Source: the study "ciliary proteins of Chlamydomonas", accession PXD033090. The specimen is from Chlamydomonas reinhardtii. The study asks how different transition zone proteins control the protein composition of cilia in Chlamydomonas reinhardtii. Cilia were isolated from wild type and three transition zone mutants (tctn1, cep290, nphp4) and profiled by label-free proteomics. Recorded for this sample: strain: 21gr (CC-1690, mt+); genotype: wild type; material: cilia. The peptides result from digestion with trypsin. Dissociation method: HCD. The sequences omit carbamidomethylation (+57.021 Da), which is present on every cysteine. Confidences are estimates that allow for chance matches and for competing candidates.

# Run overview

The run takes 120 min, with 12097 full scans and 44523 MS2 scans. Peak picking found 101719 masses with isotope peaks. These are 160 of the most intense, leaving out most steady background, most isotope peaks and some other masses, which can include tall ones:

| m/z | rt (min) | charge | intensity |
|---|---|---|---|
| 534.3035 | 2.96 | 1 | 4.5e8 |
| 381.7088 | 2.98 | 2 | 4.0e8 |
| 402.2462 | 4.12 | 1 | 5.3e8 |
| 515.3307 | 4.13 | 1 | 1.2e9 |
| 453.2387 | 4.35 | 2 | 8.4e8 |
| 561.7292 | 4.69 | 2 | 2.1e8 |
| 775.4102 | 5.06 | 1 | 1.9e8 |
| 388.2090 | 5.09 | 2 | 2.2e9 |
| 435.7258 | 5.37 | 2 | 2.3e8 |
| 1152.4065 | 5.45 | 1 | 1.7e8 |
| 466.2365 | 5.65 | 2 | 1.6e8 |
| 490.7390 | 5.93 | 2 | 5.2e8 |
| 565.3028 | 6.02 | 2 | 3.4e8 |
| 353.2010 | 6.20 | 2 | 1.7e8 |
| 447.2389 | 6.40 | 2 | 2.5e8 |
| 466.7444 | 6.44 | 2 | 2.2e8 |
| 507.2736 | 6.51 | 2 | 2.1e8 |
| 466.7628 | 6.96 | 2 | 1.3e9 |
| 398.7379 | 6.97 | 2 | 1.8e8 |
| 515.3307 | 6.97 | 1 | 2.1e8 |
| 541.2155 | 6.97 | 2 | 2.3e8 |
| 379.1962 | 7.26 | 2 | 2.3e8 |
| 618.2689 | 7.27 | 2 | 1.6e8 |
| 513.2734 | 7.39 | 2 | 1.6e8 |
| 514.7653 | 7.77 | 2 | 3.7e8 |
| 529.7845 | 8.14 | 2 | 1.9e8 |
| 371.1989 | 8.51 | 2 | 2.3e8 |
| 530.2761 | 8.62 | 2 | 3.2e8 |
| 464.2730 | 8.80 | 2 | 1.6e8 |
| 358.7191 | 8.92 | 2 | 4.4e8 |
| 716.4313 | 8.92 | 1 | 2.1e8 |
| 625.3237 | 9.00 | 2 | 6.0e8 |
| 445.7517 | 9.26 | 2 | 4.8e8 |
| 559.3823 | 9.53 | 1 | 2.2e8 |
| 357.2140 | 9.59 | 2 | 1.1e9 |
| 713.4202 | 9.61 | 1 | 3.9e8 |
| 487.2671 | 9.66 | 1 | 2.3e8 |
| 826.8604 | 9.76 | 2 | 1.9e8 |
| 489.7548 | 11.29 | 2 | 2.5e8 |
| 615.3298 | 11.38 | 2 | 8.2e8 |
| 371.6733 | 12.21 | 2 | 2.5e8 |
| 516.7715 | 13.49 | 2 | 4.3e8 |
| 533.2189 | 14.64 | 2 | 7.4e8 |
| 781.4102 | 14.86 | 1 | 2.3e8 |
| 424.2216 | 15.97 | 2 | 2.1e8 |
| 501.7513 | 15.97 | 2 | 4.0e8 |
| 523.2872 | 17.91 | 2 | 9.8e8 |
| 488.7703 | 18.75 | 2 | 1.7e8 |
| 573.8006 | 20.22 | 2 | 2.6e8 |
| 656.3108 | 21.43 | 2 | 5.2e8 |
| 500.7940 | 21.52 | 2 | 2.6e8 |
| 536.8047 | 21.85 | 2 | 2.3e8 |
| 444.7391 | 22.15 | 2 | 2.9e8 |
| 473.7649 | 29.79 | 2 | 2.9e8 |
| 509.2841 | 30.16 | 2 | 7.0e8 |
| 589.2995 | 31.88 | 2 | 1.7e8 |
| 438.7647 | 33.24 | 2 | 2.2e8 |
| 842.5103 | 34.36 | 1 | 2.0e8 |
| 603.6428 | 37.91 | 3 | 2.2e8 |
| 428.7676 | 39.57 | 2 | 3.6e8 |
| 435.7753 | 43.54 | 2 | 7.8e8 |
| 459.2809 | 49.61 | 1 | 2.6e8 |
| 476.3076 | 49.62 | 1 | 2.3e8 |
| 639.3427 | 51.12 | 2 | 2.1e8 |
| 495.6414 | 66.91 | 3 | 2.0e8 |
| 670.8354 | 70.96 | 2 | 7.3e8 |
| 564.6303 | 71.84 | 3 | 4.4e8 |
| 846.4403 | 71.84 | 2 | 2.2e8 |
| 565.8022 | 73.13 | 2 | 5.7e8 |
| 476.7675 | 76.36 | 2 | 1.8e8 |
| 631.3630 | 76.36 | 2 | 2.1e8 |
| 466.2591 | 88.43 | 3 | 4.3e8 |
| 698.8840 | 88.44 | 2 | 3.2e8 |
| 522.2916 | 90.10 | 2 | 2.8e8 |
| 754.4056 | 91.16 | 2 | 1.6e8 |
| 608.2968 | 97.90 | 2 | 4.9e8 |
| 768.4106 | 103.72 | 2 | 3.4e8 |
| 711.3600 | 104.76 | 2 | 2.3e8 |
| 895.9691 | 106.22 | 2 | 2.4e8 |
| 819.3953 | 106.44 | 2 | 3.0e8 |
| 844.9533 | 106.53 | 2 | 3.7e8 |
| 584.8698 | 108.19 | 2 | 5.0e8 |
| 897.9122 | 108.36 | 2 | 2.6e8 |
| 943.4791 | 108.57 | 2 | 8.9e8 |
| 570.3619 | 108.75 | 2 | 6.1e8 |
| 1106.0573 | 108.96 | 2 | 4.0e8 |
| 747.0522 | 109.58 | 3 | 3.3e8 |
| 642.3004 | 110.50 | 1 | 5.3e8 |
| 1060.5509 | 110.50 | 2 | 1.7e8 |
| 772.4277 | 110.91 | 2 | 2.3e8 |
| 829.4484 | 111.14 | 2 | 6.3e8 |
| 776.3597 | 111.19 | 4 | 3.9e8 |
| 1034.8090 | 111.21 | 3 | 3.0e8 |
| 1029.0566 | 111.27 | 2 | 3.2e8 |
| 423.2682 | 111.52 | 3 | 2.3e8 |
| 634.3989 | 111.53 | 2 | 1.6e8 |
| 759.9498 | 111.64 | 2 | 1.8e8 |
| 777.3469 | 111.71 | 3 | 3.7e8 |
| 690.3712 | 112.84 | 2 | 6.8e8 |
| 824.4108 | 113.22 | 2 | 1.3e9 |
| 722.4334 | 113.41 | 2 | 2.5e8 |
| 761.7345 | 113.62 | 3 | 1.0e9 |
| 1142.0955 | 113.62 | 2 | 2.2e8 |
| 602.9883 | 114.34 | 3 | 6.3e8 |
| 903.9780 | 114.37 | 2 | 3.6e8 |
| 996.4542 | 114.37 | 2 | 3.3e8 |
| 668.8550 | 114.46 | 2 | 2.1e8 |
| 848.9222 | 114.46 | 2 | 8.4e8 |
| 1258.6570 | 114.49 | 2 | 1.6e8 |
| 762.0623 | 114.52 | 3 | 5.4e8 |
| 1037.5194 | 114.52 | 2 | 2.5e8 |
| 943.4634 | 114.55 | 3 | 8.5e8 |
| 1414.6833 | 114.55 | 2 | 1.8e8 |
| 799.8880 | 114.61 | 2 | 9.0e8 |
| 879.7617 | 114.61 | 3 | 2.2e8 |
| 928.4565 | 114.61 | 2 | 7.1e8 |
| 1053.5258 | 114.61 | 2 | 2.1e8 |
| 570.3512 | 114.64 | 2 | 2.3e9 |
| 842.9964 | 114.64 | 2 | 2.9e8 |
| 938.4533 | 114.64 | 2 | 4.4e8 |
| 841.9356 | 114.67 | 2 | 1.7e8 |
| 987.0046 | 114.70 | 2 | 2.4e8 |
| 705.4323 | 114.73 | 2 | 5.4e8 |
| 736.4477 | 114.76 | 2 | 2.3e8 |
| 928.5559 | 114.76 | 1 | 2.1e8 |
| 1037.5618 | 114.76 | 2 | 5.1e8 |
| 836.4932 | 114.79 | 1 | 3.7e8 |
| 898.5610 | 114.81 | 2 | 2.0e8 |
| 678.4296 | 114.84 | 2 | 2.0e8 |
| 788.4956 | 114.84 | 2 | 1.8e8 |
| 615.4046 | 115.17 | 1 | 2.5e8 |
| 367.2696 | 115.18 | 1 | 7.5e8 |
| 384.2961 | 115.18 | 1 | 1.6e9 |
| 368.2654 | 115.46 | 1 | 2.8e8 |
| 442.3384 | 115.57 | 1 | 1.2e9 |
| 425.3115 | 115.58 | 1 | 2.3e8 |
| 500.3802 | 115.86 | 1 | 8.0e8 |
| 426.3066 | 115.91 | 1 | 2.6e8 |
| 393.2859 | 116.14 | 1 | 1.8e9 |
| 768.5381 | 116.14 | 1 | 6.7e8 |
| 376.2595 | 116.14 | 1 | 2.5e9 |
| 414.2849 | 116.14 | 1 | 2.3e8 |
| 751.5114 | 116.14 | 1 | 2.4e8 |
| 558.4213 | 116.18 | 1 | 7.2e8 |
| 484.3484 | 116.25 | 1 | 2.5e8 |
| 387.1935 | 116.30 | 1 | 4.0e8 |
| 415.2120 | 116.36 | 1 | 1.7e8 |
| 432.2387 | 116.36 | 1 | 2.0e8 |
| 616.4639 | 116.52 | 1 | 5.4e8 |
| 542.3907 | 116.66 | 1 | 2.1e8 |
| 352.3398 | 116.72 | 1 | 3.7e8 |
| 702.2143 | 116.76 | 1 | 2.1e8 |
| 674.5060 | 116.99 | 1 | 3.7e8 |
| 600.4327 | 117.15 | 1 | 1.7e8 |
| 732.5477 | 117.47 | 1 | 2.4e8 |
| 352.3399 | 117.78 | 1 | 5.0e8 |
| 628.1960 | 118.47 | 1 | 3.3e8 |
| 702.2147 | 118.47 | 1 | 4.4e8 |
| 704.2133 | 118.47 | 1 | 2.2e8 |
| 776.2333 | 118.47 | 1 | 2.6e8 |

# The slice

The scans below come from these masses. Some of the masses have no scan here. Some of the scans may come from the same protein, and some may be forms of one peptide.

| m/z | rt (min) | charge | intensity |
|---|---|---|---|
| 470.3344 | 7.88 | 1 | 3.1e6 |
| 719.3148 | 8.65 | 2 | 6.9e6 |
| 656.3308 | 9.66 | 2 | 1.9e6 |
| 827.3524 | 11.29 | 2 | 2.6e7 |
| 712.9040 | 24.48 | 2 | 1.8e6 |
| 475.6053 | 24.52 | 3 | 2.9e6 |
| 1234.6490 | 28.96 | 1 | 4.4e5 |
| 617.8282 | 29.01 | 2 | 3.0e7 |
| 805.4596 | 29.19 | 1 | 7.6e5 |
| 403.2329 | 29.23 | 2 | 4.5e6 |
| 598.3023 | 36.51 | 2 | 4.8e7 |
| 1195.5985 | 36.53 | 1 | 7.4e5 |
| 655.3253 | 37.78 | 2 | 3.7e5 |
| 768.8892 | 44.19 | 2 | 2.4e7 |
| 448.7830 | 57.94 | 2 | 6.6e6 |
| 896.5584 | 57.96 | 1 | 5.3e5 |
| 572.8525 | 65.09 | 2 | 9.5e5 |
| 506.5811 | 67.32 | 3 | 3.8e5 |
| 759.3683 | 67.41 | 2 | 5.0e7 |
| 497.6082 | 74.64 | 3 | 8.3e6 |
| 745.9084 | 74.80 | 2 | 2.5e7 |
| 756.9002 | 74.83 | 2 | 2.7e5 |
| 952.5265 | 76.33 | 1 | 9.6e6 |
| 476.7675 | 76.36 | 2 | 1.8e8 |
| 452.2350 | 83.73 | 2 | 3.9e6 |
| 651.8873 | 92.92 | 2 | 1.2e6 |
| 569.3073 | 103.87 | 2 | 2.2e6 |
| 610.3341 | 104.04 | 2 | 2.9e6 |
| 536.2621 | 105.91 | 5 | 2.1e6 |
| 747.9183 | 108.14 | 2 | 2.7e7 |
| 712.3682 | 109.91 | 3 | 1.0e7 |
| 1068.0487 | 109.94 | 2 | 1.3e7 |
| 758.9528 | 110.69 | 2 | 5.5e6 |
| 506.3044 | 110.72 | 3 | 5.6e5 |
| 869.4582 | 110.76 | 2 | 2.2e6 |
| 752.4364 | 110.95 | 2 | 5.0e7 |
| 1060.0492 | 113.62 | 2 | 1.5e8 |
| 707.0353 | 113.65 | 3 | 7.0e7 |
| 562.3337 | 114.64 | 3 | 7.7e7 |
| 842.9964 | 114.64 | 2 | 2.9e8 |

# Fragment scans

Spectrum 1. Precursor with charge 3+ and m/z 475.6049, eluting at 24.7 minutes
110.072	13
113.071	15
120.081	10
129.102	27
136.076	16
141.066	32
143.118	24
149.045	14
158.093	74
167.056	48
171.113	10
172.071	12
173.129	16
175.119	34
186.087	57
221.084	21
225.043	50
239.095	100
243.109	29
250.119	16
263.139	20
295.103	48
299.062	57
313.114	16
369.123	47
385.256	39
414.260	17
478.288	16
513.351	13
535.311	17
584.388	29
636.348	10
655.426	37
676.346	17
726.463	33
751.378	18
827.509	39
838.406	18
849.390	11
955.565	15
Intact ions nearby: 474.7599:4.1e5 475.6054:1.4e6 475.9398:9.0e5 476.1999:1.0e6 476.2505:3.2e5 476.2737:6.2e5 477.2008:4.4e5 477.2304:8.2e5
Sequence: NAGLNGATAAAKPLR, very high
From: Uncharacterized protein (CHLRE_09g392867v5, A0A2K3DCH9)
Peak labels:
158.093  a_2
175.119  y_1
186.087  b_2
243.109  b_3
385.256  y_3
414.260  y_8(2+)
478.288  y_10(2+)
513.351  y_4
535.311  y_11(2+)
584.388  y_5
655.426  y_6
726.463  y_7
827.509  y_8
955.565  y_10

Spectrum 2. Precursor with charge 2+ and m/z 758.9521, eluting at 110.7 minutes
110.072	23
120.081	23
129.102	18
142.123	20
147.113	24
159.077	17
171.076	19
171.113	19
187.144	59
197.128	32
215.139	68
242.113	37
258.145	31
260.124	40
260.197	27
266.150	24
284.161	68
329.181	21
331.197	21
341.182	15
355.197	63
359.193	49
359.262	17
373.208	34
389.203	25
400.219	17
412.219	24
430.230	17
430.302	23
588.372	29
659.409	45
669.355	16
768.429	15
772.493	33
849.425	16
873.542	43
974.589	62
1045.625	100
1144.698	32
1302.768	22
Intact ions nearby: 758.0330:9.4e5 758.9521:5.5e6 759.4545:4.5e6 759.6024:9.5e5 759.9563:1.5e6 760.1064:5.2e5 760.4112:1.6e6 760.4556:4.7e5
Sequence: ITSAVATTIASAAVIK, very high
From: Uncharacterized protein (CHLRE_09g392867v5, A0A2K3DCH9)
Peak labels:
129.102  y_1-H2O
147.113  y_1
159.077  internal SA
171.113  internal AV
187.144  a_2
197.128  b_2-H2O
215.139  b_2
242.113  internal TSA-H2O
258.145  internal SAV
260.124  internal TSA
260.197  y_2
284.161  b_3-H2O
329.181  internal SAVA
355.197  b_4-H2O
359.193  internal TSAV
359.262  y_3
373.208  b_4
430.302  y_4
588.372  y_6
659.409  y_7
772.493  y_8
873.542  y_9
974.589  y_10
1045.625  y_11
1144.698  y_12
1302.768  y_14

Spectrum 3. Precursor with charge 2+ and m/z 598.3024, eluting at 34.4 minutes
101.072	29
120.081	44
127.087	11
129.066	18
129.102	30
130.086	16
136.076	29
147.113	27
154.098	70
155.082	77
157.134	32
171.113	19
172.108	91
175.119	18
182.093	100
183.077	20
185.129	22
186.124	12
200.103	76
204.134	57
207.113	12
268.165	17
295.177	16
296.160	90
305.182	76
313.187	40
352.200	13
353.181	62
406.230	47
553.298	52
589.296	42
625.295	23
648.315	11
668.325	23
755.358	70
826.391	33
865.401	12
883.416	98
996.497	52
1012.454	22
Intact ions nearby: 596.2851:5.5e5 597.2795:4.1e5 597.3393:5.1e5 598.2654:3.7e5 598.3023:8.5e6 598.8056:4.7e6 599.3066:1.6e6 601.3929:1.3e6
Sequence: QALGASDFTTGK, very high
From: Uncharacterized protein (CHLRE_09g392867v5, A0A2K3DCH9)
Peak labels:
101.072  a_1
120.081  immonium F
129.066  internal GA
129.102  y_1-H2O
130.086  y_1-NH3
147.113  y_1
157.134  internal AL-CO
171.113  internal LG
172.108  a_2
182.093  b_2-H2O
183.077  b_2-NH3
185.129  internal AL
186.124  y_2-H2O
200.103  b_2
204.134  y_2
295.177  b_3-H2O
296.160  b_3-NH3
305.182  y_3
313.187  b_3
352.200  b_4-H2O
353.181  b_4-NH3
406.230  y_4
553.298  y_5
589.296  p-H2O(2+)
625.295  b_7-H2O
668.325  y_6
755.358  y_7
826.391  y_8
865.401  y_9-H2O
883.416  y_9
996.497  y_10

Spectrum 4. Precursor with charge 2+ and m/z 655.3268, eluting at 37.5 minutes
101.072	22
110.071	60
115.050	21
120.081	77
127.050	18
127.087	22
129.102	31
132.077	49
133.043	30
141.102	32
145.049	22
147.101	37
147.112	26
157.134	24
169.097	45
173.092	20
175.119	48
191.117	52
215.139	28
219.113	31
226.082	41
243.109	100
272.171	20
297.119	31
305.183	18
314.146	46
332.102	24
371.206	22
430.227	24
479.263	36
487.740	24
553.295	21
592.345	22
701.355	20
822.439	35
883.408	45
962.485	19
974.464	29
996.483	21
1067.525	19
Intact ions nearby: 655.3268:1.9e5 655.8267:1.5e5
Compared with scan 3, this peptide measures about 114.05 Da heavier. The peaks in common include scan 3's y_1, y_3, y_5, y_9 and y_10. Shifted by that mass: that scan's b_2 to 314.146 (b_3 here).
Sequence: NQALGASDFTTGK, very high
From: Uncharacterized protein (CHLRE_09g392867v5, A0A2K3DCH9)
Peak labels:
101.072  immonium Q
120.081  immonium F
129.102  y_1-H2O
147.112  y_1
226.082  b_2-NH3
243.109  b_2
297.119  b_3-NH3
305.183  y_3
314.146  b_3
553.295  y_5
883.408  y_9
996.483  y_10
1067.525  y_11

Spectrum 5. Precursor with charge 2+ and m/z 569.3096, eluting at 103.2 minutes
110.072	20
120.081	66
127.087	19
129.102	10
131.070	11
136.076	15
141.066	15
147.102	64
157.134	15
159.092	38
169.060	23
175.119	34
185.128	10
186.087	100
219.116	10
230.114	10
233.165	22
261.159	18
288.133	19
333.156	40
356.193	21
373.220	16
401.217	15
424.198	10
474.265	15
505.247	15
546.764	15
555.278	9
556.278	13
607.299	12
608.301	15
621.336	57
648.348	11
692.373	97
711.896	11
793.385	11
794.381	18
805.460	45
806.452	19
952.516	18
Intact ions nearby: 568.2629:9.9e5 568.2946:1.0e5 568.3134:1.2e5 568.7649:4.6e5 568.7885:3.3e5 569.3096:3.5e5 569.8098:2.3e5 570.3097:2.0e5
Sequence: ANFLAFTPTR, very high
From: Uncharacterized protein (CHLRE_09g392867v5, A0A2K3DCH9)
Peak labels:
120.081  immonium F
157.134  internal LA-CO
169.060  b_2-NH3
175.119  y_1
185.128  internal LA
186.087  b_2
233.165  internal FL-CO
261.159  internal FL
333.156  b_3
356.193  y_3-NH3
373.220  y_3
474.265  y_4
621.336  y_5
692.373  y_6
805.460  y_7
952.516  y_8

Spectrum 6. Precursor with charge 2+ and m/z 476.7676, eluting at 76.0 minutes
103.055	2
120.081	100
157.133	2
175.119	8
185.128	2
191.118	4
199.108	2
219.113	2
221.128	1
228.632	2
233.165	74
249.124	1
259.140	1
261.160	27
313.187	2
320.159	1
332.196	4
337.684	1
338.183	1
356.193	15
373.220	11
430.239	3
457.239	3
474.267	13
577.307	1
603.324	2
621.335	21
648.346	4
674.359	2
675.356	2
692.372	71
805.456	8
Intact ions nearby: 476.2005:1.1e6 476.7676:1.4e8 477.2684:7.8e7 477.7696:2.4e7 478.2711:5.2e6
Compared with scan 5, this peptide measures about 185.08 Da lighter. Shared peaks include scan 5's y_1, y_3, y_4, y_5, y_6 and y_7.
Sequence: FLAFTPTR, very high
From: Uncharacterized protein (CHLRE_09g392867v5, A0A2K3DCH9)
Peak labels:
120.081  immonium F
157.133  internal LA-CO
175.119  y_1
185.128  internal LA
191.118  internal AF-CO
199.108  internal TP
219.113  internal AF
221.128  internal FT-CO
228.632  y_4-H2O(2+)
233.165  a_2
249.124  internal FT
259.140  y_2-NH3
261.160  b_2
320.159  internal AFT
332.196  b_3
337.684  y_6-H2O(2+)
356.193  y_3-NH3
373.220  y_3
457.239  y_4-NH3
474.267  y_4
603.324  y_5-H2O
621.335  y_5
674.359  y_6-H2O
692.372  y_6
805.456  y_7

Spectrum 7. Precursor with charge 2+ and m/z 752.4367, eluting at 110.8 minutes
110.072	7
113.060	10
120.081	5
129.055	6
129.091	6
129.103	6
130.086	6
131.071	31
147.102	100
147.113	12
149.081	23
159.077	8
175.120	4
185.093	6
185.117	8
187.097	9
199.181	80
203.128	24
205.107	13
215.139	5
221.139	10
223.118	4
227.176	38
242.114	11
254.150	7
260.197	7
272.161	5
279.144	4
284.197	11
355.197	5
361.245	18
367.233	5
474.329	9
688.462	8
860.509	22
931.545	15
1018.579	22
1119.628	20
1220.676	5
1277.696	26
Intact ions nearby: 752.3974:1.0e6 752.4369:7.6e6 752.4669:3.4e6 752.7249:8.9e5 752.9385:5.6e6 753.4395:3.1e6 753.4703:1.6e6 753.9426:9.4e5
Sequence: LLGTTSAGDTLLTIK, very high
From: Uncharacterized protein (CHLRE_09g392867v5, A0A2K3DCH9)
Peak labels:
129.103  y_1-H2O
130.086  y_1-NH3
147.113  y_1
159.077  internal GT
199.181  a_2
215.139  internal TL
227.176  b_2
254.150  internal LGT-H2O
260.197  y_2
272.161  internal LGT
284.197  b_3
361.245  y_3
367.233  b_4-H2O
474.329  y_4
688.462  y_6
860.509  y_8
931.545  y_9
1018.579  y_10
1119.628  y_11
1220.676  y_12
1277.696  y_13

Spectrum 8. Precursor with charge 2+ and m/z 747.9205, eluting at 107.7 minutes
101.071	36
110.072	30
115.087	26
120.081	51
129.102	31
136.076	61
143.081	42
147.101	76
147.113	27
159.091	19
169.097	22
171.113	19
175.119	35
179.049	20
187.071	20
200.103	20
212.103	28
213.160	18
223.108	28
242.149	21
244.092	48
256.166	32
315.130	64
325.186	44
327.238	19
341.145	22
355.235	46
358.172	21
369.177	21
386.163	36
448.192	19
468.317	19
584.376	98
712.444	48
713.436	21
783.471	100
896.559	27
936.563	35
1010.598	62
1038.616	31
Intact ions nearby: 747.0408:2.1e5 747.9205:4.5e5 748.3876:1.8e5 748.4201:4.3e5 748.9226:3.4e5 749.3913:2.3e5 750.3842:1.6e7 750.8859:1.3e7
Sequence: AAGDAVNIAGAPNLLK, very high
From: Uncharacterized protein (CHLRE_09g392867v5, A0A2K3DCH9)
Peak labels:
115.087  a_2
129.102  y_1-H2O
143.081  b_2
147.113  y_1
200.103  b_3
242.149  internal IAG
244.092  internal AGD
315.130  b_4
325.186  internal PNL
358.172  a_5
386.163  b_5
584.376  y_5
783.471  y_8
896.559  y_9
1010.598  y_10

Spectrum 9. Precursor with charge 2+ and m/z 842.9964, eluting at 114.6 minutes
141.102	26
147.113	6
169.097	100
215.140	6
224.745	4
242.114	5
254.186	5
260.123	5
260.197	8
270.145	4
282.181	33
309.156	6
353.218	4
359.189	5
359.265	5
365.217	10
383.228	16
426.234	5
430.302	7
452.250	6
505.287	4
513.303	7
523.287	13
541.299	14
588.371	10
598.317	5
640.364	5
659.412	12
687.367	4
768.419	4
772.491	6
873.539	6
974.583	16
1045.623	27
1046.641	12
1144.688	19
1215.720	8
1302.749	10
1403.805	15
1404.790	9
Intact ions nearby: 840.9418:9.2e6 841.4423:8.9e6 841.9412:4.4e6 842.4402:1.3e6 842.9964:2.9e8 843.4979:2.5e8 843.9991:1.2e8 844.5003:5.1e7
Relative to scan 2, the neutral mass is about 168.09 Da heavier. The peaks in common include that scan's y_6, y_7, y_8, y_9, y_10, y_11, y_12 and y_14. Shifted by that mass: scan 2's b_2 to 383.228 (b_4 here), b_4 to 541.299 (b_6 here).
Sequence: PAITSAVATTIASAAVIK, very high
From: Uncharacterized protein (CHLRE_09g392867v5, A0A2K3DCH9)
Peak labels:
141.102  a_2
147.113  y_1
169.097  b_2
215.140  internal IT
242.114  internal TSA-H2O
254.186  a_3
260.123  internal TSA
260.197  y_2
282.181  b_3
359.189  internal TSAV
359.265  y_3
365.217  b_4-H2O
383.228  b_4
430.302  y_4
452.250  b_5-H2O
513.303  a_6
523.287  b_6-H2O
541.299  b_6
588.371  y_6
640.364  b_7
659.412  y_7
772.491  y_8
873.539  y_9
974.583  y_10
1045.623  y_11
1144.688  y_12
1215.720  y_13
1302.749  y_14
1403.805  y_15

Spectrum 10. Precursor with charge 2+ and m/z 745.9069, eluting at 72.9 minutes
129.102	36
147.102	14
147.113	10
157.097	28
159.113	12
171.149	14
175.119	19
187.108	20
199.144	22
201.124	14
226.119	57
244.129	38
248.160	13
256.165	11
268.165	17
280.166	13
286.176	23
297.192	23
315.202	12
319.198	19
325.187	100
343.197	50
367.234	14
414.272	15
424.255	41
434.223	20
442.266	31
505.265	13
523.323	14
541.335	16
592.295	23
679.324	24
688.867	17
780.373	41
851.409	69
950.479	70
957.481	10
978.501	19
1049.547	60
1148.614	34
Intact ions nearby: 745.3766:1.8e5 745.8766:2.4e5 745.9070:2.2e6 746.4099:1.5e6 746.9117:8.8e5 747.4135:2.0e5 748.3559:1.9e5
Sequence: GVSVVVVATSSADATK, very high
From: Uncharacterized protein (CHLRE_09g392867v5, A0A2K3DCH9)
Peak labels:
129.102  a_2
147.113  y_1
157.097  b_2
159.113  internal VS-CO
171.149  internal VV-CO
187.108  internal VS
199.144  internal VV
226.119  b_3-H2O
244.129  b_3
248.160  y_2
268.165  internal VSV-H2O
286.176  internal VSV
315.202  a_4
319.198  y_3
325.187  b_4-H2O
343.197  b_4
414.272  a_5
424.255  b_5-H2O
434.223  y_4
442.266  b_5
505.265  y_5
523.323  b_6-H2O
541.335  b_6
592.295  y_6
679.324  y_7
780.373  y_8
851.409  y_9
950.479  y_10
1049.547  y_11
1148.614  y_12

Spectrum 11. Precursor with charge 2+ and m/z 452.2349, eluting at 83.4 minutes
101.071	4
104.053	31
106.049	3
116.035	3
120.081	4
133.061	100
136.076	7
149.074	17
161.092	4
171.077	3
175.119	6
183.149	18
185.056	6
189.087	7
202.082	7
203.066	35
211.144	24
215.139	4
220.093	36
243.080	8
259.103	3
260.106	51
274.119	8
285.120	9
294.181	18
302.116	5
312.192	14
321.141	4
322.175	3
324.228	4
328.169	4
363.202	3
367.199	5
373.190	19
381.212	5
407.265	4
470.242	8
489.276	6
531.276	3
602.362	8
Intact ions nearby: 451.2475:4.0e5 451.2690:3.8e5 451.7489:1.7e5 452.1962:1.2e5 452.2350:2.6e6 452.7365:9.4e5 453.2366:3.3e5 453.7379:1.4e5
Sequence: MQLPLTSN, very high
From: Uncharacterized protein (CHLRE_09g392867v5, A0A2K3DCH9)
Peak labels:
101.071  immonium Q
104.053  immonium M
116.035  y_1-NH3
133.061  y_1
161.092  internal TS-CO
171.077  internal TS-H2O
183.149  internal LP-CO
189.087  internal TS
202.082  y_2-H2O
203.066  y_2-NH3
211.144  internal LP
215.139  internal LT
220.093  y_2
243.080  b_2-NH3
260.106  b_2
294.181  internal PLT-H2O
312.192  internal PLT
321.141  y_3
324.228  internal LPL
373.190  b_3
470.242  b_4
531.276  y_5

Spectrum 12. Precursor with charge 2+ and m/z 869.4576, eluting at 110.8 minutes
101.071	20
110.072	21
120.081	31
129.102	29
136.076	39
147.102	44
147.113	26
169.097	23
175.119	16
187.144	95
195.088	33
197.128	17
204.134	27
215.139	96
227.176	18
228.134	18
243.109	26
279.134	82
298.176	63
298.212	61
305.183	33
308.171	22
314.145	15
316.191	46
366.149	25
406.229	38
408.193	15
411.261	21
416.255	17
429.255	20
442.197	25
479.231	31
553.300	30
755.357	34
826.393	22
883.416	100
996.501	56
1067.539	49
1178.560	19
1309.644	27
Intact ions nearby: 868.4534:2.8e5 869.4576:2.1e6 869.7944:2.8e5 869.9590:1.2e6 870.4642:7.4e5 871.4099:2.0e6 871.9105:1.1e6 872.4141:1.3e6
Compared with scan 4, the neutral mass is about 428.26 Da heavier. Recurring here: scan 4's y_1, y_3, y_5, y_9, y_10 and y_11.
Sequence: TLTLNQALGASDFTTGK, very high
From: Uncharacterized protein (CHLRE_09g392867v5, A0A2K3DCH9)
Peak labels:
101.071  immonium Q
120.081  immonium F
129.102  y_1-H2O
147.113  y_1
187.144  a_2
197.128  b_2-H2O
204.134  y_2
215.139  b_2
228.134  internal LN
243.109  internal NQ
298.176  b_3-H2O
305.183  y_3
314.145  internal NQA
316.191  b_3
406.229  y_4
411.261  b_4-H2O
553.300  y_5
755.357  y_7
826.393  y_8
883.416  y_9
996.501  y_10
1067.539  y_11
1178.560  y_12-NH3
1309.644  y_13

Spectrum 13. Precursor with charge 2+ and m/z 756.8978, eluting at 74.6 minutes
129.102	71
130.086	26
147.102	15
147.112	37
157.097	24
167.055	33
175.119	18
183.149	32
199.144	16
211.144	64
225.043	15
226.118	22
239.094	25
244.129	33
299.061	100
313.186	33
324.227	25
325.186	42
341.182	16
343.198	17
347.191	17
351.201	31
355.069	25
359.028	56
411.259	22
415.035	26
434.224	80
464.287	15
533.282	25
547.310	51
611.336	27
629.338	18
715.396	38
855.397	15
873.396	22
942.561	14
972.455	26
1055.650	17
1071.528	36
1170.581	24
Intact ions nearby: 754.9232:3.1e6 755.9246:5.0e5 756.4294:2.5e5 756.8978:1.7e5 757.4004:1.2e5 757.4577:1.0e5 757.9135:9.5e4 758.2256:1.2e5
Sequence: GVSVVVVATSSADATK with a sodium ion in place of a proton (+21.982 Da); the site is not settled, low
From: Uncharacterized protein (CHLRE_09g392867v5, A0A2K3DCH9), if the peptide is right
Peak labels:
129.102  a_2
130.086  y_1-NH3
147.112  y_1
157.097  b_2
226.118  b_3-H2O
244.129  b_3
325.186  b_4-H2O
343.198  b_4
873.396  y_9
972.455  y_10
1071.528  y_11

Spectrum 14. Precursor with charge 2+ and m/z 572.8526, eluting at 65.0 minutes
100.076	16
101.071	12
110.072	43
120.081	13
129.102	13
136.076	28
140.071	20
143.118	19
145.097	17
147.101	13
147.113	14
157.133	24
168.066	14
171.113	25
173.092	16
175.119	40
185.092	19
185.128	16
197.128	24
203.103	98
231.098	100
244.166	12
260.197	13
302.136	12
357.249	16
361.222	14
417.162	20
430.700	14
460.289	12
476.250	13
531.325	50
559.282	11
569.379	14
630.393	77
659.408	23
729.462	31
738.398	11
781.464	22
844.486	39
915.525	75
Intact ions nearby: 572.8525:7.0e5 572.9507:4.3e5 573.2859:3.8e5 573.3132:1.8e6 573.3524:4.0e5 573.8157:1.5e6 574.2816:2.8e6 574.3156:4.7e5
Against scan 2, the neutral mass is about 372.20 Da lighter. Shared peaks include that scan's y_1, y_2 and y_7.
Sequence: VATTIASAAVIK, low
From: Uncharacterized protein (CHLRE_09g392867v5, A0A2K3DCH9), if the peptide is right
Peak labels:
129.102  y_1-H2O
143.118  a_2
147.113  y_1
171.113  b_2
244.166  a_3
260.197  y_2
659.408  y_7

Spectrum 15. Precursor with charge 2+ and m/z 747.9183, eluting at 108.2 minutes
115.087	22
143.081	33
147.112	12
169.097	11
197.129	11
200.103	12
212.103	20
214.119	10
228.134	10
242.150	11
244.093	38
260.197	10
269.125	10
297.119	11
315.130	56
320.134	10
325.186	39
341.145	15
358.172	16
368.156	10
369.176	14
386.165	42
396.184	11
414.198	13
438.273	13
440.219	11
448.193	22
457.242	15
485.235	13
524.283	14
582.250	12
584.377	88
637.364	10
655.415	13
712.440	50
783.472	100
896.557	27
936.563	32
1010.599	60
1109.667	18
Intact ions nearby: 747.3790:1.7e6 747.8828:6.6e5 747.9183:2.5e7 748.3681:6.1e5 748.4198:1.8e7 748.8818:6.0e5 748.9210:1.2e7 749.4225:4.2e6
Same precursor as scan 8. Shared peaks include that scan's b_3, b_4, b_5, y_1, y_5, y_8, y_9 and y_10.
Sequence: AAGDAVNIAGAPNLLK, very high
From: Uncharacterized protein (CHLRE_09g392867v5, A0A2K3DCH9)
Peak labels:
115.087  a_2
143.081  b_2
147.112  y_1
169.097  internal AP
200.103  b_3
212.103  internal PN
214.119  internal VN
228.134  internal NI
242.150  internal IAG
244.093  internal AGD
260.197  y_2
297.119  b_4-H2O
315.130  b_4
325.186  internal PNL
358.172  a_5
368.156  b_5-H2O
386.165  b_5
438.273  internal PNLL
457.242  a_6
485.235  b_6
582.250  b_7-NH3
584.377  y_5
655.415  y_6
712.440  y_7
783.472  y_8
896.557  y_9
1010.599  y_10
1109.667  y_11

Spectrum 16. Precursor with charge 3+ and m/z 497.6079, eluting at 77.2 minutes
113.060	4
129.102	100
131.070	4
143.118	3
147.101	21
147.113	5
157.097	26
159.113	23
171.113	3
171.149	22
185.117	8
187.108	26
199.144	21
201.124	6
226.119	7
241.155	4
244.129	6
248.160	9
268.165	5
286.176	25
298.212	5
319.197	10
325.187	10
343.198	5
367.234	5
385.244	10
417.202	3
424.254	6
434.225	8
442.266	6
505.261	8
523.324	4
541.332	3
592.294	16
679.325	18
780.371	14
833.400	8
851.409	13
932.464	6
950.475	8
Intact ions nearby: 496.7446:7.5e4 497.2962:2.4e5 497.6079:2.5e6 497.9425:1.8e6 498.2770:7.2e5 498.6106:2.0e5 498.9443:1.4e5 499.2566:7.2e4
Same neutral mass as scan 10, at another charge, but 4 min later. Shared peaks include that scan's y_3, y_4, y_5, y_6, y_7, y_8, y_9 and y_10.
Sequence: GVSVVVVATSSADATK, very high
From: Uncharacterized protein (CHLRE_09g392867v5, A0A2K3DCH9)
Peak labels:
129.102  a_2
143.118  internal VA-CO
147.113  y_1
157.097  b_2
159.113  internal VS-CO
171.113  internal VA
171.149  internal VV-CO
187.108  internal VS
199.144  internal VV
226.119  b_3-H2O
244.129  b_3
248.160  y_2
268.165  internal VSV-H2O
286.176  internal VSV
298.212  internal VVV
319.197  y_3
325.187  b_4-H2O
343.198  b_4
385.244  internal VSVV
417.202  y_4-NH3
424.254  b_5-H2O
434.225  y_4
442.266  b_5
505.261  y_5
523.324  b_6-H2O
541.332  b_6
592.294  y_6
679.325  y_7
780.371  y_8
833.400  y_9-H2O
851.409  y_9
932.464  y_10-H2O
950.475  y_10

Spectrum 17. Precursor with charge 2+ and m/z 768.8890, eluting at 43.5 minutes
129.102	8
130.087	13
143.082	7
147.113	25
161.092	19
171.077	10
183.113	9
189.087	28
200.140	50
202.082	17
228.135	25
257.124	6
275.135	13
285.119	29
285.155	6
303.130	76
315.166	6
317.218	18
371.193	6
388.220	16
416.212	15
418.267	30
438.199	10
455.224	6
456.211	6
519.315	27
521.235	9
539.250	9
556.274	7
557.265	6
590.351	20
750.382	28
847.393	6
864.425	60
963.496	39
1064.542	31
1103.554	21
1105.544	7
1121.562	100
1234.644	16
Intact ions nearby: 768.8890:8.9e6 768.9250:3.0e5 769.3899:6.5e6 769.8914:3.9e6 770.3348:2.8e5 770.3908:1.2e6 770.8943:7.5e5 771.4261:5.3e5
Sequence: TSNLGTVNCATTGIK, very high
From: Uncharacterized protein (CHLRE_09g392867v5, A0A2K3DCH9)
Peak labels:
129.102  y_1-H2O
130.087  y_1-NH3
147.113  y_1
161.092  a_2
171.077  b_2-H2O
189.087  b_2
200.140  internal NL-CO
202.082  internal SN
228.135  internal NL
275.135  a_3
285.119  b_3-H2O
285.155  internal NLG
303.130  b_3
315.166  internal SNL
317.218  y_3
388.220  a_4
416.212  b_4
418.267  y_4
455.224  b_5-H2O
456.211  b_5-NH3
519.315  y_5
556.274  b_6-H2O
590.351  y_6
750.382  y_7
847.393  y_8-NH3
864.425  y_8
963.496  y_9
1064.542  y_10
1103.554  y_11-H2O
1121.562  y_11
1234.644  y_12

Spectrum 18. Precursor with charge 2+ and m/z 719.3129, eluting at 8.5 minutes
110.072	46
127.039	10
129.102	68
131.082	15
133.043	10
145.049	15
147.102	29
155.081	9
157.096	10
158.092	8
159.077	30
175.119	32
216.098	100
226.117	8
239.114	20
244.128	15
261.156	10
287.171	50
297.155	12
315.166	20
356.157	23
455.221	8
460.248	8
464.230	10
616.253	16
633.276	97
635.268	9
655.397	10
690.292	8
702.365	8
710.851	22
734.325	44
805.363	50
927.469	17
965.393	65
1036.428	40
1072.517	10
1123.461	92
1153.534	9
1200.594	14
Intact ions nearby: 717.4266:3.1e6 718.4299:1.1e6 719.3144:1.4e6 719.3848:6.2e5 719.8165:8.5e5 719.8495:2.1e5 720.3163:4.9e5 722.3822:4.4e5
Sequence: SAGVSACATPSNCR, very high
From: Uncharacterized protein (CHLRE_09g392867v5, A0A2K3DCH9)
Peak labels:
129.102  internal GV-CO
131.082  a_2
133.043  immonium C(cam)
157.096  internal GV
158.092  y_1-NH3
159.077  b_2
175.119  y_1
216.098  b_3
226.117  internal GVS-H2O
244.128  internal GVS
287.171  a_4
297.155  b_4-H2O
315.166  b_4
455.221  b_6-H2O
616.253  y_5-NH3
734.325  y_6
965.393  y_8
1036.428  y_9
1123.461  y_10

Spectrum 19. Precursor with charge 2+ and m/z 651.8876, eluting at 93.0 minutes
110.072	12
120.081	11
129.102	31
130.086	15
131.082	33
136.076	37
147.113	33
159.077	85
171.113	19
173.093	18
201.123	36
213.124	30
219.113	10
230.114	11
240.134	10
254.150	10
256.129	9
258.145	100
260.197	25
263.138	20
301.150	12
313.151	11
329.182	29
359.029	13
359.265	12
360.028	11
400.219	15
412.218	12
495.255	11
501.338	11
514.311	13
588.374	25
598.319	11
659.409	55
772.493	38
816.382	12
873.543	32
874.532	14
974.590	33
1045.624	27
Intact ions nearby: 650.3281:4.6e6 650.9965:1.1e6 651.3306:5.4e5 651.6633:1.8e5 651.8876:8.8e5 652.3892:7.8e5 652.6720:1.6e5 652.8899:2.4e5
Compared with scan 2, this peptide measures about 214.13 Da lighter. Shared peaks include scan 2's y_2, y_3, y_6, y_7, y_8, y_9, y_10 and y_11. Shifted by that mass: that scan's b_4 to 159.077 (b_2 here).
Sequence: SAVATTIASAAVIK, very high
From: Uncharacterized protein (CHLRE_09g392867v5, A0A2K3DCH9)
Peak labels:
129.102  y_1-H2O
130.086  y_1-NH3
131.082  a_2
147.113  y_1
159.077  b_2
171.113  internal AV
173.093  internal AT
230.114  internal ASA
240.134  b_3-H2O
258.145  b_3
260.197  y_2
301.150  internal ASAA
329.182  b_4
359.265  y_3
412.218  b_5-H2O
501.338  y_5
514.311  y_11-H2O(2+)
588.374  y_6
659.409  y_7
772.493  y_8
873.543  y_9
974.590  y_10
1045.624  y_11

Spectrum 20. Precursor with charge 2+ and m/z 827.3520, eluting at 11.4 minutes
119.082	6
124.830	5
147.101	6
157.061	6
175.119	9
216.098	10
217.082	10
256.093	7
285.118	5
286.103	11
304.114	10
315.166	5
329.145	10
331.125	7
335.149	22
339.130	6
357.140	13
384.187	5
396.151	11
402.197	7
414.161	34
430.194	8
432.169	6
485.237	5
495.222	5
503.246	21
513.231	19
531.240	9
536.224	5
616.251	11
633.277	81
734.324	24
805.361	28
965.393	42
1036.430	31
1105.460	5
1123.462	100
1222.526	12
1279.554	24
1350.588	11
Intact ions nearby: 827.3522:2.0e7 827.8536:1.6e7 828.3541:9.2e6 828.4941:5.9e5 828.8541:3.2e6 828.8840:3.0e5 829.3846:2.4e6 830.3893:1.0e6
Compared with scan 18, the neutral mass is about 216.08 Da heavier. Recurring here: that scan's y_1, y_6, y_8, y_9 and y_10. Shifted by that mass: scan 18's b_3 to 432.169 (b_5 here), b_4 to 531.240 (b_6 here).
Sequence: TN[Deamidated]SAGVSACATPSNCR, high
From: Uncharacterized protein (CHLRE_09g392867v5, A0A2K3DCH9)
Peak labels:
175.119  y_1
216.098  internal SAG
217.082  b_2
286.103  b_3-H2O
304.114  b_3
315.166  internal SAGV
331.125  internal N[Deamidated]SAG
335.149  y_2
357.140  b_4-H2O
414.161  b_5-H2O
432.169  b_5
503.246  a_6
513.231  b_6-H2O
531.240  b_6
536.224  y_4
616.251  y_5-NH3
633.277  y_5
734.324  y_6
805.361  y_7
965.393  y_8
1036.430  y_9
1105.460  y_10-H2O
1123.462  y_10
1222.526  y_11
1279.554  y_12
1350.588  y_13

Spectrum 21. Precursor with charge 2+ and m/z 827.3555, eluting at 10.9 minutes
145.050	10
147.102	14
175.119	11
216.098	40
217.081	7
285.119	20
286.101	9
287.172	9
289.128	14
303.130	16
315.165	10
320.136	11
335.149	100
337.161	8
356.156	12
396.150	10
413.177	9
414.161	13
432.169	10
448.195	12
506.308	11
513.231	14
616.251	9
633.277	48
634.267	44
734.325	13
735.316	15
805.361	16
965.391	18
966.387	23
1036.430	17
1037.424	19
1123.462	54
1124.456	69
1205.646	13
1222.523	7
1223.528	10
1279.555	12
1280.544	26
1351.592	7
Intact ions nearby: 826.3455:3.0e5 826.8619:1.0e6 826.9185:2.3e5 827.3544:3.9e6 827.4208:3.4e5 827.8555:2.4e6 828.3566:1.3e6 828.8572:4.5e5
Sequence: TNSAGVSACATPSN[Deamidated]CR, high
From: Uncharacterized protein (CHLRE_09g392867v5, A0A2K3DCH9)
Peak labels:
175.119  y_1
216.098  b_2
285.119  b_3-H2O
286.101  b_3-NH3
303.130  b_3
335.149  y_2
356.156  b_4-H2O
413.177  b_5-H2O
414.161  b_5-NH3
432.169  y_3-H2O
513.231  b_6-NH3
616.251  y_5-H2O
634.267  y_5
735.316  y_6
966.387  y_8
1037.424  y_9
1124.456  y_10
1223.528  y_11
1280.544  y_12
1351.592  y_13

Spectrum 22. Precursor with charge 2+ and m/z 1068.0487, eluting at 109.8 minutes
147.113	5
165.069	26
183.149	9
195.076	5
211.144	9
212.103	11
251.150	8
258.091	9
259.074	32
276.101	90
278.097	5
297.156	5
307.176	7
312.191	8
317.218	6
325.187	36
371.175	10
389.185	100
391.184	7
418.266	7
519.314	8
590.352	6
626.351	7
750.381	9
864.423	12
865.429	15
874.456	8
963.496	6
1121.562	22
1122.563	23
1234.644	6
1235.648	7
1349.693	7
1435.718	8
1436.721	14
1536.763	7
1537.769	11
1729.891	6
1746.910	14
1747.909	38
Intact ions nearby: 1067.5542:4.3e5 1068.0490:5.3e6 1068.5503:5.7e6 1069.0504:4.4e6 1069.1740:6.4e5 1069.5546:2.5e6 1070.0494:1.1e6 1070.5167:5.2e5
Relative to scan 17, this peptide measures about 598.32 Da heavier. Recurring here: scan 17's y_4, y_5, y_6, y_7, y_8, y_9, y_11 and y_12.
Sequence: M[Oxidation]QLPLTSNLGTVNCATTGIK, very high
From: Uncharacterized protein (CHLRE_09g392867v5, A0A2K3DCH9)
Peak labels:
147.113  y_1
183.149  internal LP-CO
211.144  internal LP
212.103  b_2-CH4SO
258.091  b_2-H2O
259.074  b_2-NH3
276.101  b_2
312.191  internal PLT
317.218  y_3
325.187  b_3-CH4SO
371.175  b_3-H2O
389.185  b_3
418.266  y_4
519.314  y_5
590.352  y_6
626.351  internal PLTSNL
750.381  y_7
864.423  y_8
963.496  y_9
1121.562  y_11
1122.563  y_11 iso1
1234.644  y_12
1235.648  y_12 iso1
1435.718  y_14
1436.721  y_14 iso1
1536.763  y_15
1537.769  y_15 iso1
1729.891  y_17-NH3
1746.910  y_17

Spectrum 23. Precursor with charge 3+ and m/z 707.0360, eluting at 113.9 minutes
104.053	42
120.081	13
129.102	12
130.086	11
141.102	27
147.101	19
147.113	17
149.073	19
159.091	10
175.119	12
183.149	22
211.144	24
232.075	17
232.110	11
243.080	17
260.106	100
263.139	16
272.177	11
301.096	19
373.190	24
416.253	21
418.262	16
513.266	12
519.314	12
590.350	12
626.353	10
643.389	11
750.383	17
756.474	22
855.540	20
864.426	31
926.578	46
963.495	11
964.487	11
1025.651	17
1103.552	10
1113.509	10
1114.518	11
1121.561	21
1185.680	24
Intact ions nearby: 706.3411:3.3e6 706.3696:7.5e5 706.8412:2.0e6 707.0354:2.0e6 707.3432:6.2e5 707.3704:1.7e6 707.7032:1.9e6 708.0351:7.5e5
Against scan 22, the neutral mass is about 16.00 Da lighter. Recurring here: that scan's y_1, y_4, y_5, y_6, y_7, y_8, y_9 and y_11. Shifted by that mass: that scan's b_2 to 260.106, b_3 to 373.190.
Sequence: MQLPLTSNLGTVNCATTGIK, very high
From: Uncharacterized protein (CHLRE_09g392867v5, A0A2K3DCH9)
Peak labels:
104.053  immonium M
129.102  y_1-H2O
130.086  y_1-NH3
147.113  y_1
183.149  internal LP-CO
211.144  internal LP
232.075  internal CA
232.110  a_2
243.080  b_2-NH3
260.106  b_2
373.190  b_3
418.262  y_4
513.266  internal PLTSN
519.314  y_5
590.350  y_6
626.353  internal PLTSNL
750.383  y_7
864.426  y_8
963.495  y_9
1103.552  y_11-H2O
1121.561  y_11

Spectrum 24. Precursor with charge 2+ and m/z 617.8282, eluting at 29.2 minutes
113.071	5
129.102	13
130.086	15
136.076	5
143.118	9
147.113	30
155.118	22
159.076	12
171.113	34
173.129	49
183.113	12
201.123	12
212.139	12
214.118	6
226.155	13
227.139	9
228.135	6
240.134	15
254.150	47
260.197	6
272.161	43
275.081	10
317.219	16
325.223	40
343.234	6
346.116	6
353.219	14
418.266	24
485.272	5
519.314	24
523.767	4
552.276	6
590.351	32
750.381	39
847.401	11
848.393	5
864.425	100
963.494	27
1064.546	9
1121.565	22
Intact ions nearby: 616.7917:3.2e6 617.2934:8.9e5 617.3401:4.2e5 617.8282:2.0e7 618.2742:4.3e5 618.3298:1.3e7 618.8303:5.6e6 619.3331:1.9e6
Compared with scan 17, this peptide measures about 302.12 Da lighter. Recurring here: scan 17's y_4, y_5, y_6, y_7, y_8, y_9, y_10 and y_11.
Sequence: LGTVNCATTGIK, very high
From: Uncharacterized protein (CHLRE_09g392867v5, A0A2K3DCH9)
Peak labels:
129.102  y_1-H2O
130.086  y_1-NH3
143.118  a_2
147.113  y_1
159.076  internal GT
171.113  b_2
173.129  internal TV-CO
183.113  internal TV-H2O
201.123  internal TV
214.118  internal VN
254.150  b_3-H2O
260.197  y_2
272.161  b_3
275.081  internal NC
317.219  y_3
346.116  internal NCA
353.219  b_4-H2O
418.266  y_4
485.272  b_5
519.314  y_5
523.767  y_10-H2O(2+)
552.276  y_11-H2O(2+)
590.351  y_6
750.381  y_7
847.401  y_8-NH3
864.425  y_8
963.494  y_9
1064.546  y_10
1121.565  y_11

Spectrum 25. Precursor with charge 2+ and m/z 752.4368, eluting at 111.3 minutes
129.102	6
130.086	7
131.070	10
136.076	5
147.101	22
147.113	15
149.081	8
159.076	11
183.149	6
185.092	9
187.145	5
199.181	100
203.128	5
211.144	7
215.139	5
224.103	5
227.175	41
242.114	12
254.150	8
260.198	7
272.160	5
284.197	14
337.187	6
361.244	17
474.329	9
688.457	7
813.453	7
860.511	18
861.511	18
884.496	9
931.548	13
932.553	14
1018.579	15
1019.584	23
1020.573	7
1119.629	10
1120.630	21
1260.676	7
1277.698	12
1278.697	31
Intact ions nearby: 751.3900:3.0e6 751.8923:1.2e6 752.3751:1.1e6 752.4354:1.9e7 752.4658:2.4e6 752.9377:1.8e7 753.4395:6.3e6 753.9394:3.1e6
The same precursor as scan 7. Shared peaks include scan 7's y_3, y_4, y_6, y_8, y_9, y_10, y_11 and y_13.
Sequence: LLGTTSAGDTLLTIK, very high
From: Uncharacterized protein (CHLRE_09g392867v5, A0A2K3DCH9)
Peak labels:
129.102  y_1-H2O
130.086  y_1-NH3
147.113  y_1
159.076  internal GT
187.145  internal TL-CO
199.181  a_2
215.139  internal TL
227.175  b_2
254.150  internal LGT-H2O
260.198  y_2
272.160  internal LGT
284.197  b_3
361.244  y_3
474.329  y_4
688.457  y_6
860.511  y_8
861.511  y_8 iso1
931.548  y_9
932.553  y_9 iso1
1018.579  y_10
1119.629  y_11
1260.676  y_13-NH3
1277.698  y_13

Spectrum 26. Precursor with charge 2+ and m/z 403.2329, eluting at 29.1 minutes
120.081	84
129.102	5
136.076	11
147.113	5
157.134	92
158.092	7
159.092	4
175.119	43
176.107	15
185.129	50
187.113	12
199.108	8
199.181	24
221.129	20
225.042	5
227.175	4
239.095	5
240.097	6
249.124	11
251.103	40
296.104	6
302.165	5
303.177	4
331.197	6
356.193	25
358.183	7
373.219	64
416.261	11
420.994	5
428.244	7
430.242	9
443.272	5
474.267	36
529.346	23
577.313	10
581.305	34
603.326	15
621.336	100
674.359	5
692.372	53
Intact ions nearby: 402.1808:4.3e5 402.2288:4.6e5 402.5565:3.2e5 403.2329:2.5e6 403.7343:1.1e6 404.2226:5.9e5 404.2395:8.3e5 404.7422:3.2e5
Relative to scan 6, the neutral mass is about 147.07 Da lighter. Recurring here: scan 6's y_1, y_3, y_4, y_5 and y_6. Moved by the same mass: that scan's b_3 to 185.129 (b_2 here).
Sequence: LAFTPTR, very high
From: Uncharacterized protein (CHLRE_09g392867v5, A0A2K3DCH9)
Peak labels:
120.081  immonium F
157.134  a_2
158.092  y_1-NH3
175.119  y_1
185.129  b_2
199.108  internal TP
221.129  internal FT-CO
249.124  internal FT
302.165  y_5-H2O(2+)
356.193  y_3-NH3
373.219  y_3
474.267  y_4
603.326  y_5-H2O
621.336  y_5
674.359  y_6-H2O
692.372  y_6

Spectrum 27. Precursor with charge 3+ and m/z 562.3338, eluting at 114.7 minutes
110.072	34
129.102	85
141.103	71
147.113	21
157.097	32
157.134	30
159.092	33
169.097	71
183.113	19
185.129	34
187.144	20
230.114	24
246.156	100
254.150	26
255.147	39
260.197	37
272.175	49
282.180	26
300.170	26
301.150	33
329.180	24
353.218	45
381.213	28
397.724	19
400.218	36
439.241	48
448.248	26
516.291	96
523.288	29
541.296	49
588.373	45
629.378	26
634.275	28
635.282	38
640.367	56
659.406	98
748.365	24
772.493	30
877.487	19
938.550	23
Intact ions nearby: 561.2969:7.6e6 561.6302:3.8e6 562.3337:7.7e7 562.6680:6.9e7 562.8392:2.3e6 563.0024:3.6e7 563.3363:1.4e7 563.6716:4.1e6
Same neutral mass as scan 9, at another charge and at about the same time. Shared peaks include scan 9's b_3, b_6, b_7, y_1, y_2, y_6, y_7 and y_8.
Sequence: PAITSAVATTIASAAVIK, very high
From: Uncharacterized protein (CHLRE_09g392867v5, A0A2K3DCH9)
Peak labels:
129.102  y_1-H2O
141.103  a_2
147.113  y_1
169.097  b_2
230.114  internal ASA
260.197  y_2
282.180  b_3
301.150  internal ASAA
329.180  internal SAVA
523.288  b_6-H2O
541.296  b_6
588.373  y_6
640.367  b_7
659.406  y_7
772.493  y_8

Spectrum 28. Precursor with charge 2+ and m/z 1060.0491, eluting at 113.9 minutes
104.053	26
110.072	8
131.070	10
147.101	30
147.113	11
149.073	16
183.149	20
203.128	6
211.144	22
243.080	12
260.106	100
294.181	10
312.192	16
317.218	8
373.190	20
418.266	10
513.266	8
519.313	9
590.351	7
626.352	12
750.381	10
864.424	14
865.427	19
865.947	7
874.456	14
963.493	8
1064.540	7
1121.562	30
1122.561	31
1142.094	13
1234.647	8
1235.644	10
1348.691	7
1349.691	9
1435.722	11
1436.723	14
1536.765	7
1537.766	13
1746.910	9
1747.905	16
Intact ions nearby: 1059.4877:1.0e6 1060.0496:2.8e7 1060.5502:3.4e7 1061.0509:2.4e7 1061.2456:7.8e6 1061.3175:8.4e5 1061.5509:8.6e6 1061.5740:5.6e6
The same neutral mass as scan 23, in a different charge state and at about the same time. Recurring here: scan 23's y_1, y_4, y_5, y_6, y_7, y_8, y_9 and y_11.
Sequence: MQLPLTSNLGTVNCATTGIK, very high
From: Uncharacterized protein (CHLRE_09g392867v5, A0A2K3DCH9)
Peak labels:
104.053  immonium M
147.113  y_1
183.149  internal LP-CO
211.144  internal LP
243.080  b_2-NH3
260.106  b_2
294.181  internal PLT-H2O
312.192  internal PLT
317.218  y_3
373.190  b_3
418.266  y_4
513.266  internal PLTSN
519.313  y_5
590.351  y_6
626.352  internal PLTSNL
750.381  y_7
864.424  y_8
963.493  y_9
1064.540  y_10
1121.562  y_11
1122.561  y_11 iso1
1234.647  y_12
1235.644  y_12 iso1
1348.691  y_13
1349.691  y_13 iso1
1435.722  y_14
1436.723  y_14 iso1
1536.765  y_15
1746.910  y_17
1747.905  y_17 iso1

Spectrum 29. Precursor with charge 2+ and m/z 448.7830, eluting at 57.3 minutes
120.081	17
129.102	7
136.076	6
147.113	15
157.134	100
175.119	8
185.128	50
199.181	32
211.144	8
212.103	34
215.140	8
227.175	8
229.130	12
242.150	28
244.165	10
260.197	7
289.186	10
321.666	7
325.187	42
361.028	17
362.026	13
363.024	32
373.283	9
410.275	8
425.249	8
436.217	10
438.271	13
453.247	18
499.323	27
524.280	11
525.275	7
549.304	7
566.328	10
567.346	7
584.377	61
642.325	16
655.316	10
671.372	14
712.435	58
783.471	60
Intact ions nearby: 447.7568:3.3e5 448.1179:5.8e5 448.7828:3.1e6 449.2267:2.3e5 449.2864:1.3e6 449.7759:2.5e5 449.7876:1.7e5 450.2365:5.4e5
Relative to scan 15, the neutral mass is about 598.27 Da lighter. Shared peaks include that scan's y_1, y_2, y_5, y_7 and y_8.
Sequence: IAGAPNLLK, very high
From: Uncharacterized protein (CHLRE_09g392867v5, A0A2K3DCH9)
Peak labels:
129.102  y_1-H2O
147.113  y_1
157.134  a_2
185.128  b_2
199.181  internal LL-CO
212.103  internal PN
227.175  internal LL
242.150  b_3
244.165  y_4(2+)
260.197  y_2
325.187  internal PNL
373.283  y_3
438.271  internal PNLL
524.280  b_6
567.346  y_5-NH3
584.377  y_5
712.435  y_7
783.471  y_8

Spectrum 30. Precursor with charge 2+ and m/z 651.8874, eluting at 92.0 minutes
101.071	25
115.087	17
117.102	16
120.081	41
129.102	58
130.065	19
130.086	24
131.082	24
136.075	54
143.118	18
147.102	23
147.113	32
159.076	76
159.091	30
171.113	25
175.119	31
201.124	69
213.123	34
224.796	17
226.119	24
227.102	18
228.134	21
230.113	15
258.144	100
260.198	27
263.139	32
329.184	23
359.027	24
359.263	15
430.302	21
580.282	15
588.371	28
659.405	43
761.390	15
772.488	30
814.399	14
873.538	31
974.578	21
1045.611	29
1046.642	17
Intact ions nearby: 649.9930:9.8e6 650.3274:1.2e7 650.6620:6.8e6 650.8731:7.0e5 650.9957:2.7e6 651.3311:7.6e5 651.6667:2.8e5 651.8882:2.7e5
Same precursor as scan 19. Recurring here: scan 19's y_2, y_3, y_6, y_7, y_8, y_9, y_10 and y_11.
Sequence: SAVATTIASAAVIK, very high
From: Uncharacterized protein (CHLRE_09g392867v5, A0A2K3DCH9)
Peak labels:
129.102  y_1-H2O
130.086  y_1-NH3
131.082  a_2
143.118  internal AV-CO
147.113  y_1
159.076  b_2
171.113  internal AV
230.113  internal ASA
258.144  b_3
260.198  y_2
329.184  b_4
359.263  y_3
430.302  y_4
588.371  y_6
659.405  y_7
772.488  y_8
873.538  y_9
974.578  y_10
1045.611  y_11

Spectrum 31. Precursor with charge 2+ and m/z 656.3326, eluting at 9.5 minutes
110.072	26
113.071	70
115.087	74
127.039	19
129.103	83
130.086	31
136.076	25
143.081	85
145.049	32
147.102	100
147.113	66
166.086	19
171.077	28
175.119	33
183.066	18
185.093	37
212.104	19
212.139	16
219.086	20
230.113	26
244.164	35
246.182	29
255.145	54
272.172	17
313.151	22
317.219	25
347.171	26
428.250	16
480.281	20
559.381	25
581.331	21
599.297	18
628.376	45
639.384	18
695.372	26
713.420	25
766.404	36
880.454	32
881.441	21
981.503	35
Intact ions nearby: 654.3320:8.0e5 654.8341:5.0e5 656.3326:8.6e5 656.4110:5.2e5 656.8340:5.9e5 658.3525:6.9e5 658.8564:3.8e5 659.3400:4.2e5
Sequence: AASTTNANTYAVK, very high
From: Uncharacterized protein (CHLRE_09g392867v5, A0A2K3DCH9)
Peak labels:
115.087  a_2
129.103  y_1-H2O
130.086  y_1-NH3
136.076  immonium Y
143.081  b_2
147.113  y_1
212.104  b_3-H2O
230.113  b_3
246.182  y_2
313.151  b_4-H2O
317.219  y_3
480.281  y_4
581.331  y_5
695.372  y_6
766.404  y_7
880.454  y_8
981.503  y_9

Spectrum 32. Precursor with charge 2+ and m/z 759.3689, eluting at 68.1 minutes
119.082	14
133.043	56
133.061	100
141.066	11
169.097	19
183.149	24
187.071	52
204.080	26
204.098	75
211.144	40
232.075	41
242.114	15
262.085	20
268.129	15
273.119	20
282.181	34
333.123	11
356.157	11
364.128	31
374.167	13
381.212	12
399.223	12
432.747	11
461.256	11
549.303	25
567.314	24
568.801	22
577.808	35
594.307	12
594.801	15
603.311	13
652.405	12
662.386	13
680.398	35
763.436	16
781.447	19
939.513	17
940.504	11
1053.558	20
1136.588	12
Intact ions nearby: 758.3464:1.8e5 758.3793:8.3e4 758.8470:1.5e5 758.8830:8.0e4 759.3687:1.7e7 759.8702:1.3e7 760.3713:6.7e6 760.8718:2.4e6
Sequence: LPAPSTITTGNTCAN, very high
From: Uncharacterized protein (CHLRE_09g392867v5, A0A2K3DCH9)
Peak labels:
133.043  immonium C(cam)
133.061  y_1
169.097  internal PA
183.149  a_2
187.071  y_2-NH3
204.080  internal CA-CO
204.098  y_2
211.144  b_2
232.075  internal CA
262.085  internal TC
273.119  internal TGN
282.181  b_3
333.123  internal TCA
364.128  y_3
374.167  internal TTGN
399.223  internal PSTI
549.303  b_6-H2O
567.314  b_6
652.405  a_7
662.386  b_7-H2O
680.398  b_7
763.436  b_8-H2O
781.447  b_8
939.513  b_10
1053.558  b_11
1136.588  b_12-H2O

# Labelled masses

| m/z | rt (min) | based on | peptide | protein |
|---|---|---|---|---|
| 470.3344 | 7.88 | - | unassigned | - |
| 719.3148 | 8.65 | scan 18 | SAGVSACATPSNCR | Uncharacterized protein (A0A2K3DCH9) |
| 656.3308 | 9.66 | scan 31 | AASTTNANTYAVK | Uncharacterized protein (A0A2K3DCH9) |
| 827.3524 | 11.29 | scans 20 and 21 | TNSAGVSACATPSN[Deamidated]CR | Uncharacterized protein (A0A2K3DCH9) |
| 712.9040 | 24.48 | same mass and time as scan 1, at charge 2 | NAGLNGATAAAKPLR | Uncharacterized protein (A0A2K3DCH9) |
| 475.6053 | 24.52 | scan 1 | NAGLNGATAAAKPLR | Uncharacterized protein (A0A2K3DCH9) |
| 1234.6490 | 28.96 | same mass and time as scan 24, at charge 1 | LGTVNCATTGIK | Uncharacterized protein (A0A2K3DCH9) |
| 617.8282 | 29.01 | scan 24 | LGTVNCATTGIK | Uncharacterized protein (A0A2K3DCH9) |
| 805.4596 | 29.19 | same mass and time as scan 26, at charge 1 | LAFTPTR | Uncharacterized protein (A0A2K3DCH9) |
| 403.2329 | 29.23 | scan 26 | LAFTPTR | Uncharacterized protein (A0A2K3DCH9) |
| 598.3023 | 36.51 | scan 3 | QALGASDFTTGK | Uncharacterized protein (A0A2K3DCH9) |
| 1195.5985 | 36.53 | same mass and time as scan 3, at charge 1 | QALGASDFTTGK | Uncharacterized protein (A0A2K3DCH9) |
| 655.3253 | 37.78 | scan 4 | NQALGASDFTTGK | Uncharacterized protein (A0A2K3DCH9) |
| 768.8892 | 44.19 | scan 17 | TSNLGTVNCATTGIK | Uncharacterized protein (A0A2K3DCH9) |
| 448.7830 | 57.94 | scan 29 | IAGAPNLLK | Uncharacterized protein (A0A2K3DCH9) |
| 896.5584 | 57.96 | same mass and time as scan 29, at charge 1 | IAGAPNLLK | Uncharacterized protein (A0A2K3DCH9) |
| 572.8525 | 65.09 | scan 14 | VATTIASAAVIK (uncertain) | Uncharacterized protein (A0A2K3DCH9), if the peptide is right |
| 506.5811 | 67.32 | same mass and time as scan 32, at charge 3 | LPAPSTITTGNTCAN | Uncharacterized protein (A0A2K3DCH9) |
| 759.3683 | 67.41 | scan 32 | LPAPSTITTGNTCAN | Uncharacterized protein (A0A2K3DCH9) |
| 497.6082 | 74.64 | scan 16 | GVSVVVVATSSADATK | Uncharacterized protein (A0A2K3DCH9) |
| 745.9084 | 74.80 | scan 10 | GVSVVVVATSSADATK | Uncharacterized protein (A0A2K3DCH9) |
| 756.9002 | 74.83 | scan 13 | GVSVVVVATSSADATK plus a sodium ion in place of a proton (+21.982 Da), site not determined (only a guess) | Uncharacterized protein (A0A2K3DCH9), if the peptide is right |
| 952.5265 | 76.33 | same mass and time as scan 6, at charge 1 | FLAFTPTR | Uncharacterized protein (A0A2K3DCH9) |
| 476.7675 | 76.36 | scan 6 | FLAFTPTR | Uncharacterized protein (A0A2K3DCH9) |
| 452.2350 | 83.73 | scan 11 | MQLPLTSN | Uncharacterized protein (A0A2K3DCH9) |
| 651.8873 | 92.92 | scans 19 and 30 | SAVATTIASAAVIK | Uncharacterized protein (A0A2K3DCH9) |
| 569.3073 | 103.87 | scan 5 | ANFLAFTPTR | Uncharacterized protein (A0A2K3DCH9) |
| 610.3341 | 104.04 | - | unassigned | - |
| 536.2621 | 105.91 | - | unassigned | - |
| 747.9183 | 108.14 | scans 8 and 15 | AAGDAVNIAGAPNLLK | Uncharacterized protein (A0A2K3DCH9) |
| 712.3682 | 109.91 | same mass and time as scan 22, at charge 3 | M[Oxidation]QLPLTSNLGTVNCATTGIK | Uncharacterized protein (A0A2K3DCH9) |
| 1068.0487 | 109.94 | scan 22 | M[Oxidation]QLPLTSNLGTVNCATTGIK | Uncharacterized protein (A0A2K3DCH9) |
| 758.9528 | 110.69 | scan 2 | ITSAVATTIASAAVIK | Uncharacterized protein (A0A2K3DCH9) |
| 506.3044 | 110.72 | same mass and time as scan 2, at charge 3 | ITSAVATTIASAAVIK | Uncharacterized protein (A0A2K3DCH9) |
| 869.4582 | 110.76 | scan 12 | TLTLNQALGASDFTTGK | Uncharacterized protein (A0A2K3DCH9) |
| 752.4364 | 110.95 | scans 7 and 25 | LLGTTSAGDTLLTIK | Uncharacterized protein (A0A2K3DCH9) |
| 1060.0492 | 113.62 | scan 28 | MQLPLTSNLGTVNCATTGIK | Uncharacterized protein (A0A2K3DCH9) |
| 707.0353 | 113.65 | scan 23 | MQLPLTSNLGTVNCATTGIK | Uncharacterized protein (A0A2K3DCH9) |
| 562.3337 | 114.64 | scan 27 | PAITSAVATTIASAAVIK | Uncharacterized protein (A0A2K3DCH9) |
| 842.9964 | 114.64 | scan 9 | PAITSAVATTIASAAVIK | Uncharacterized protein (A0A2K3DCH9) |

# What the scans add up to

- Scans 1, 2, 3, 4, 5, 6, 7, 8, 9, 10, 11, 12, 15, 16, 17, 18, 19, 20, 21, 22, 23, 24, 25, 26, 27, 28, 29, 30, 31 and 32: 22 peptides of Uncharacterized protein (CHLRE_09g392867v5, A0A2K3DCH9). These scans cover residues 2314-2326, 2362-2399, 2428-2460, 2506-2528, 2550-2565, 2641-2656, 2665-2679 and 2696-2710 of its 4389 residues. Scans 13 and 14 may belong here too.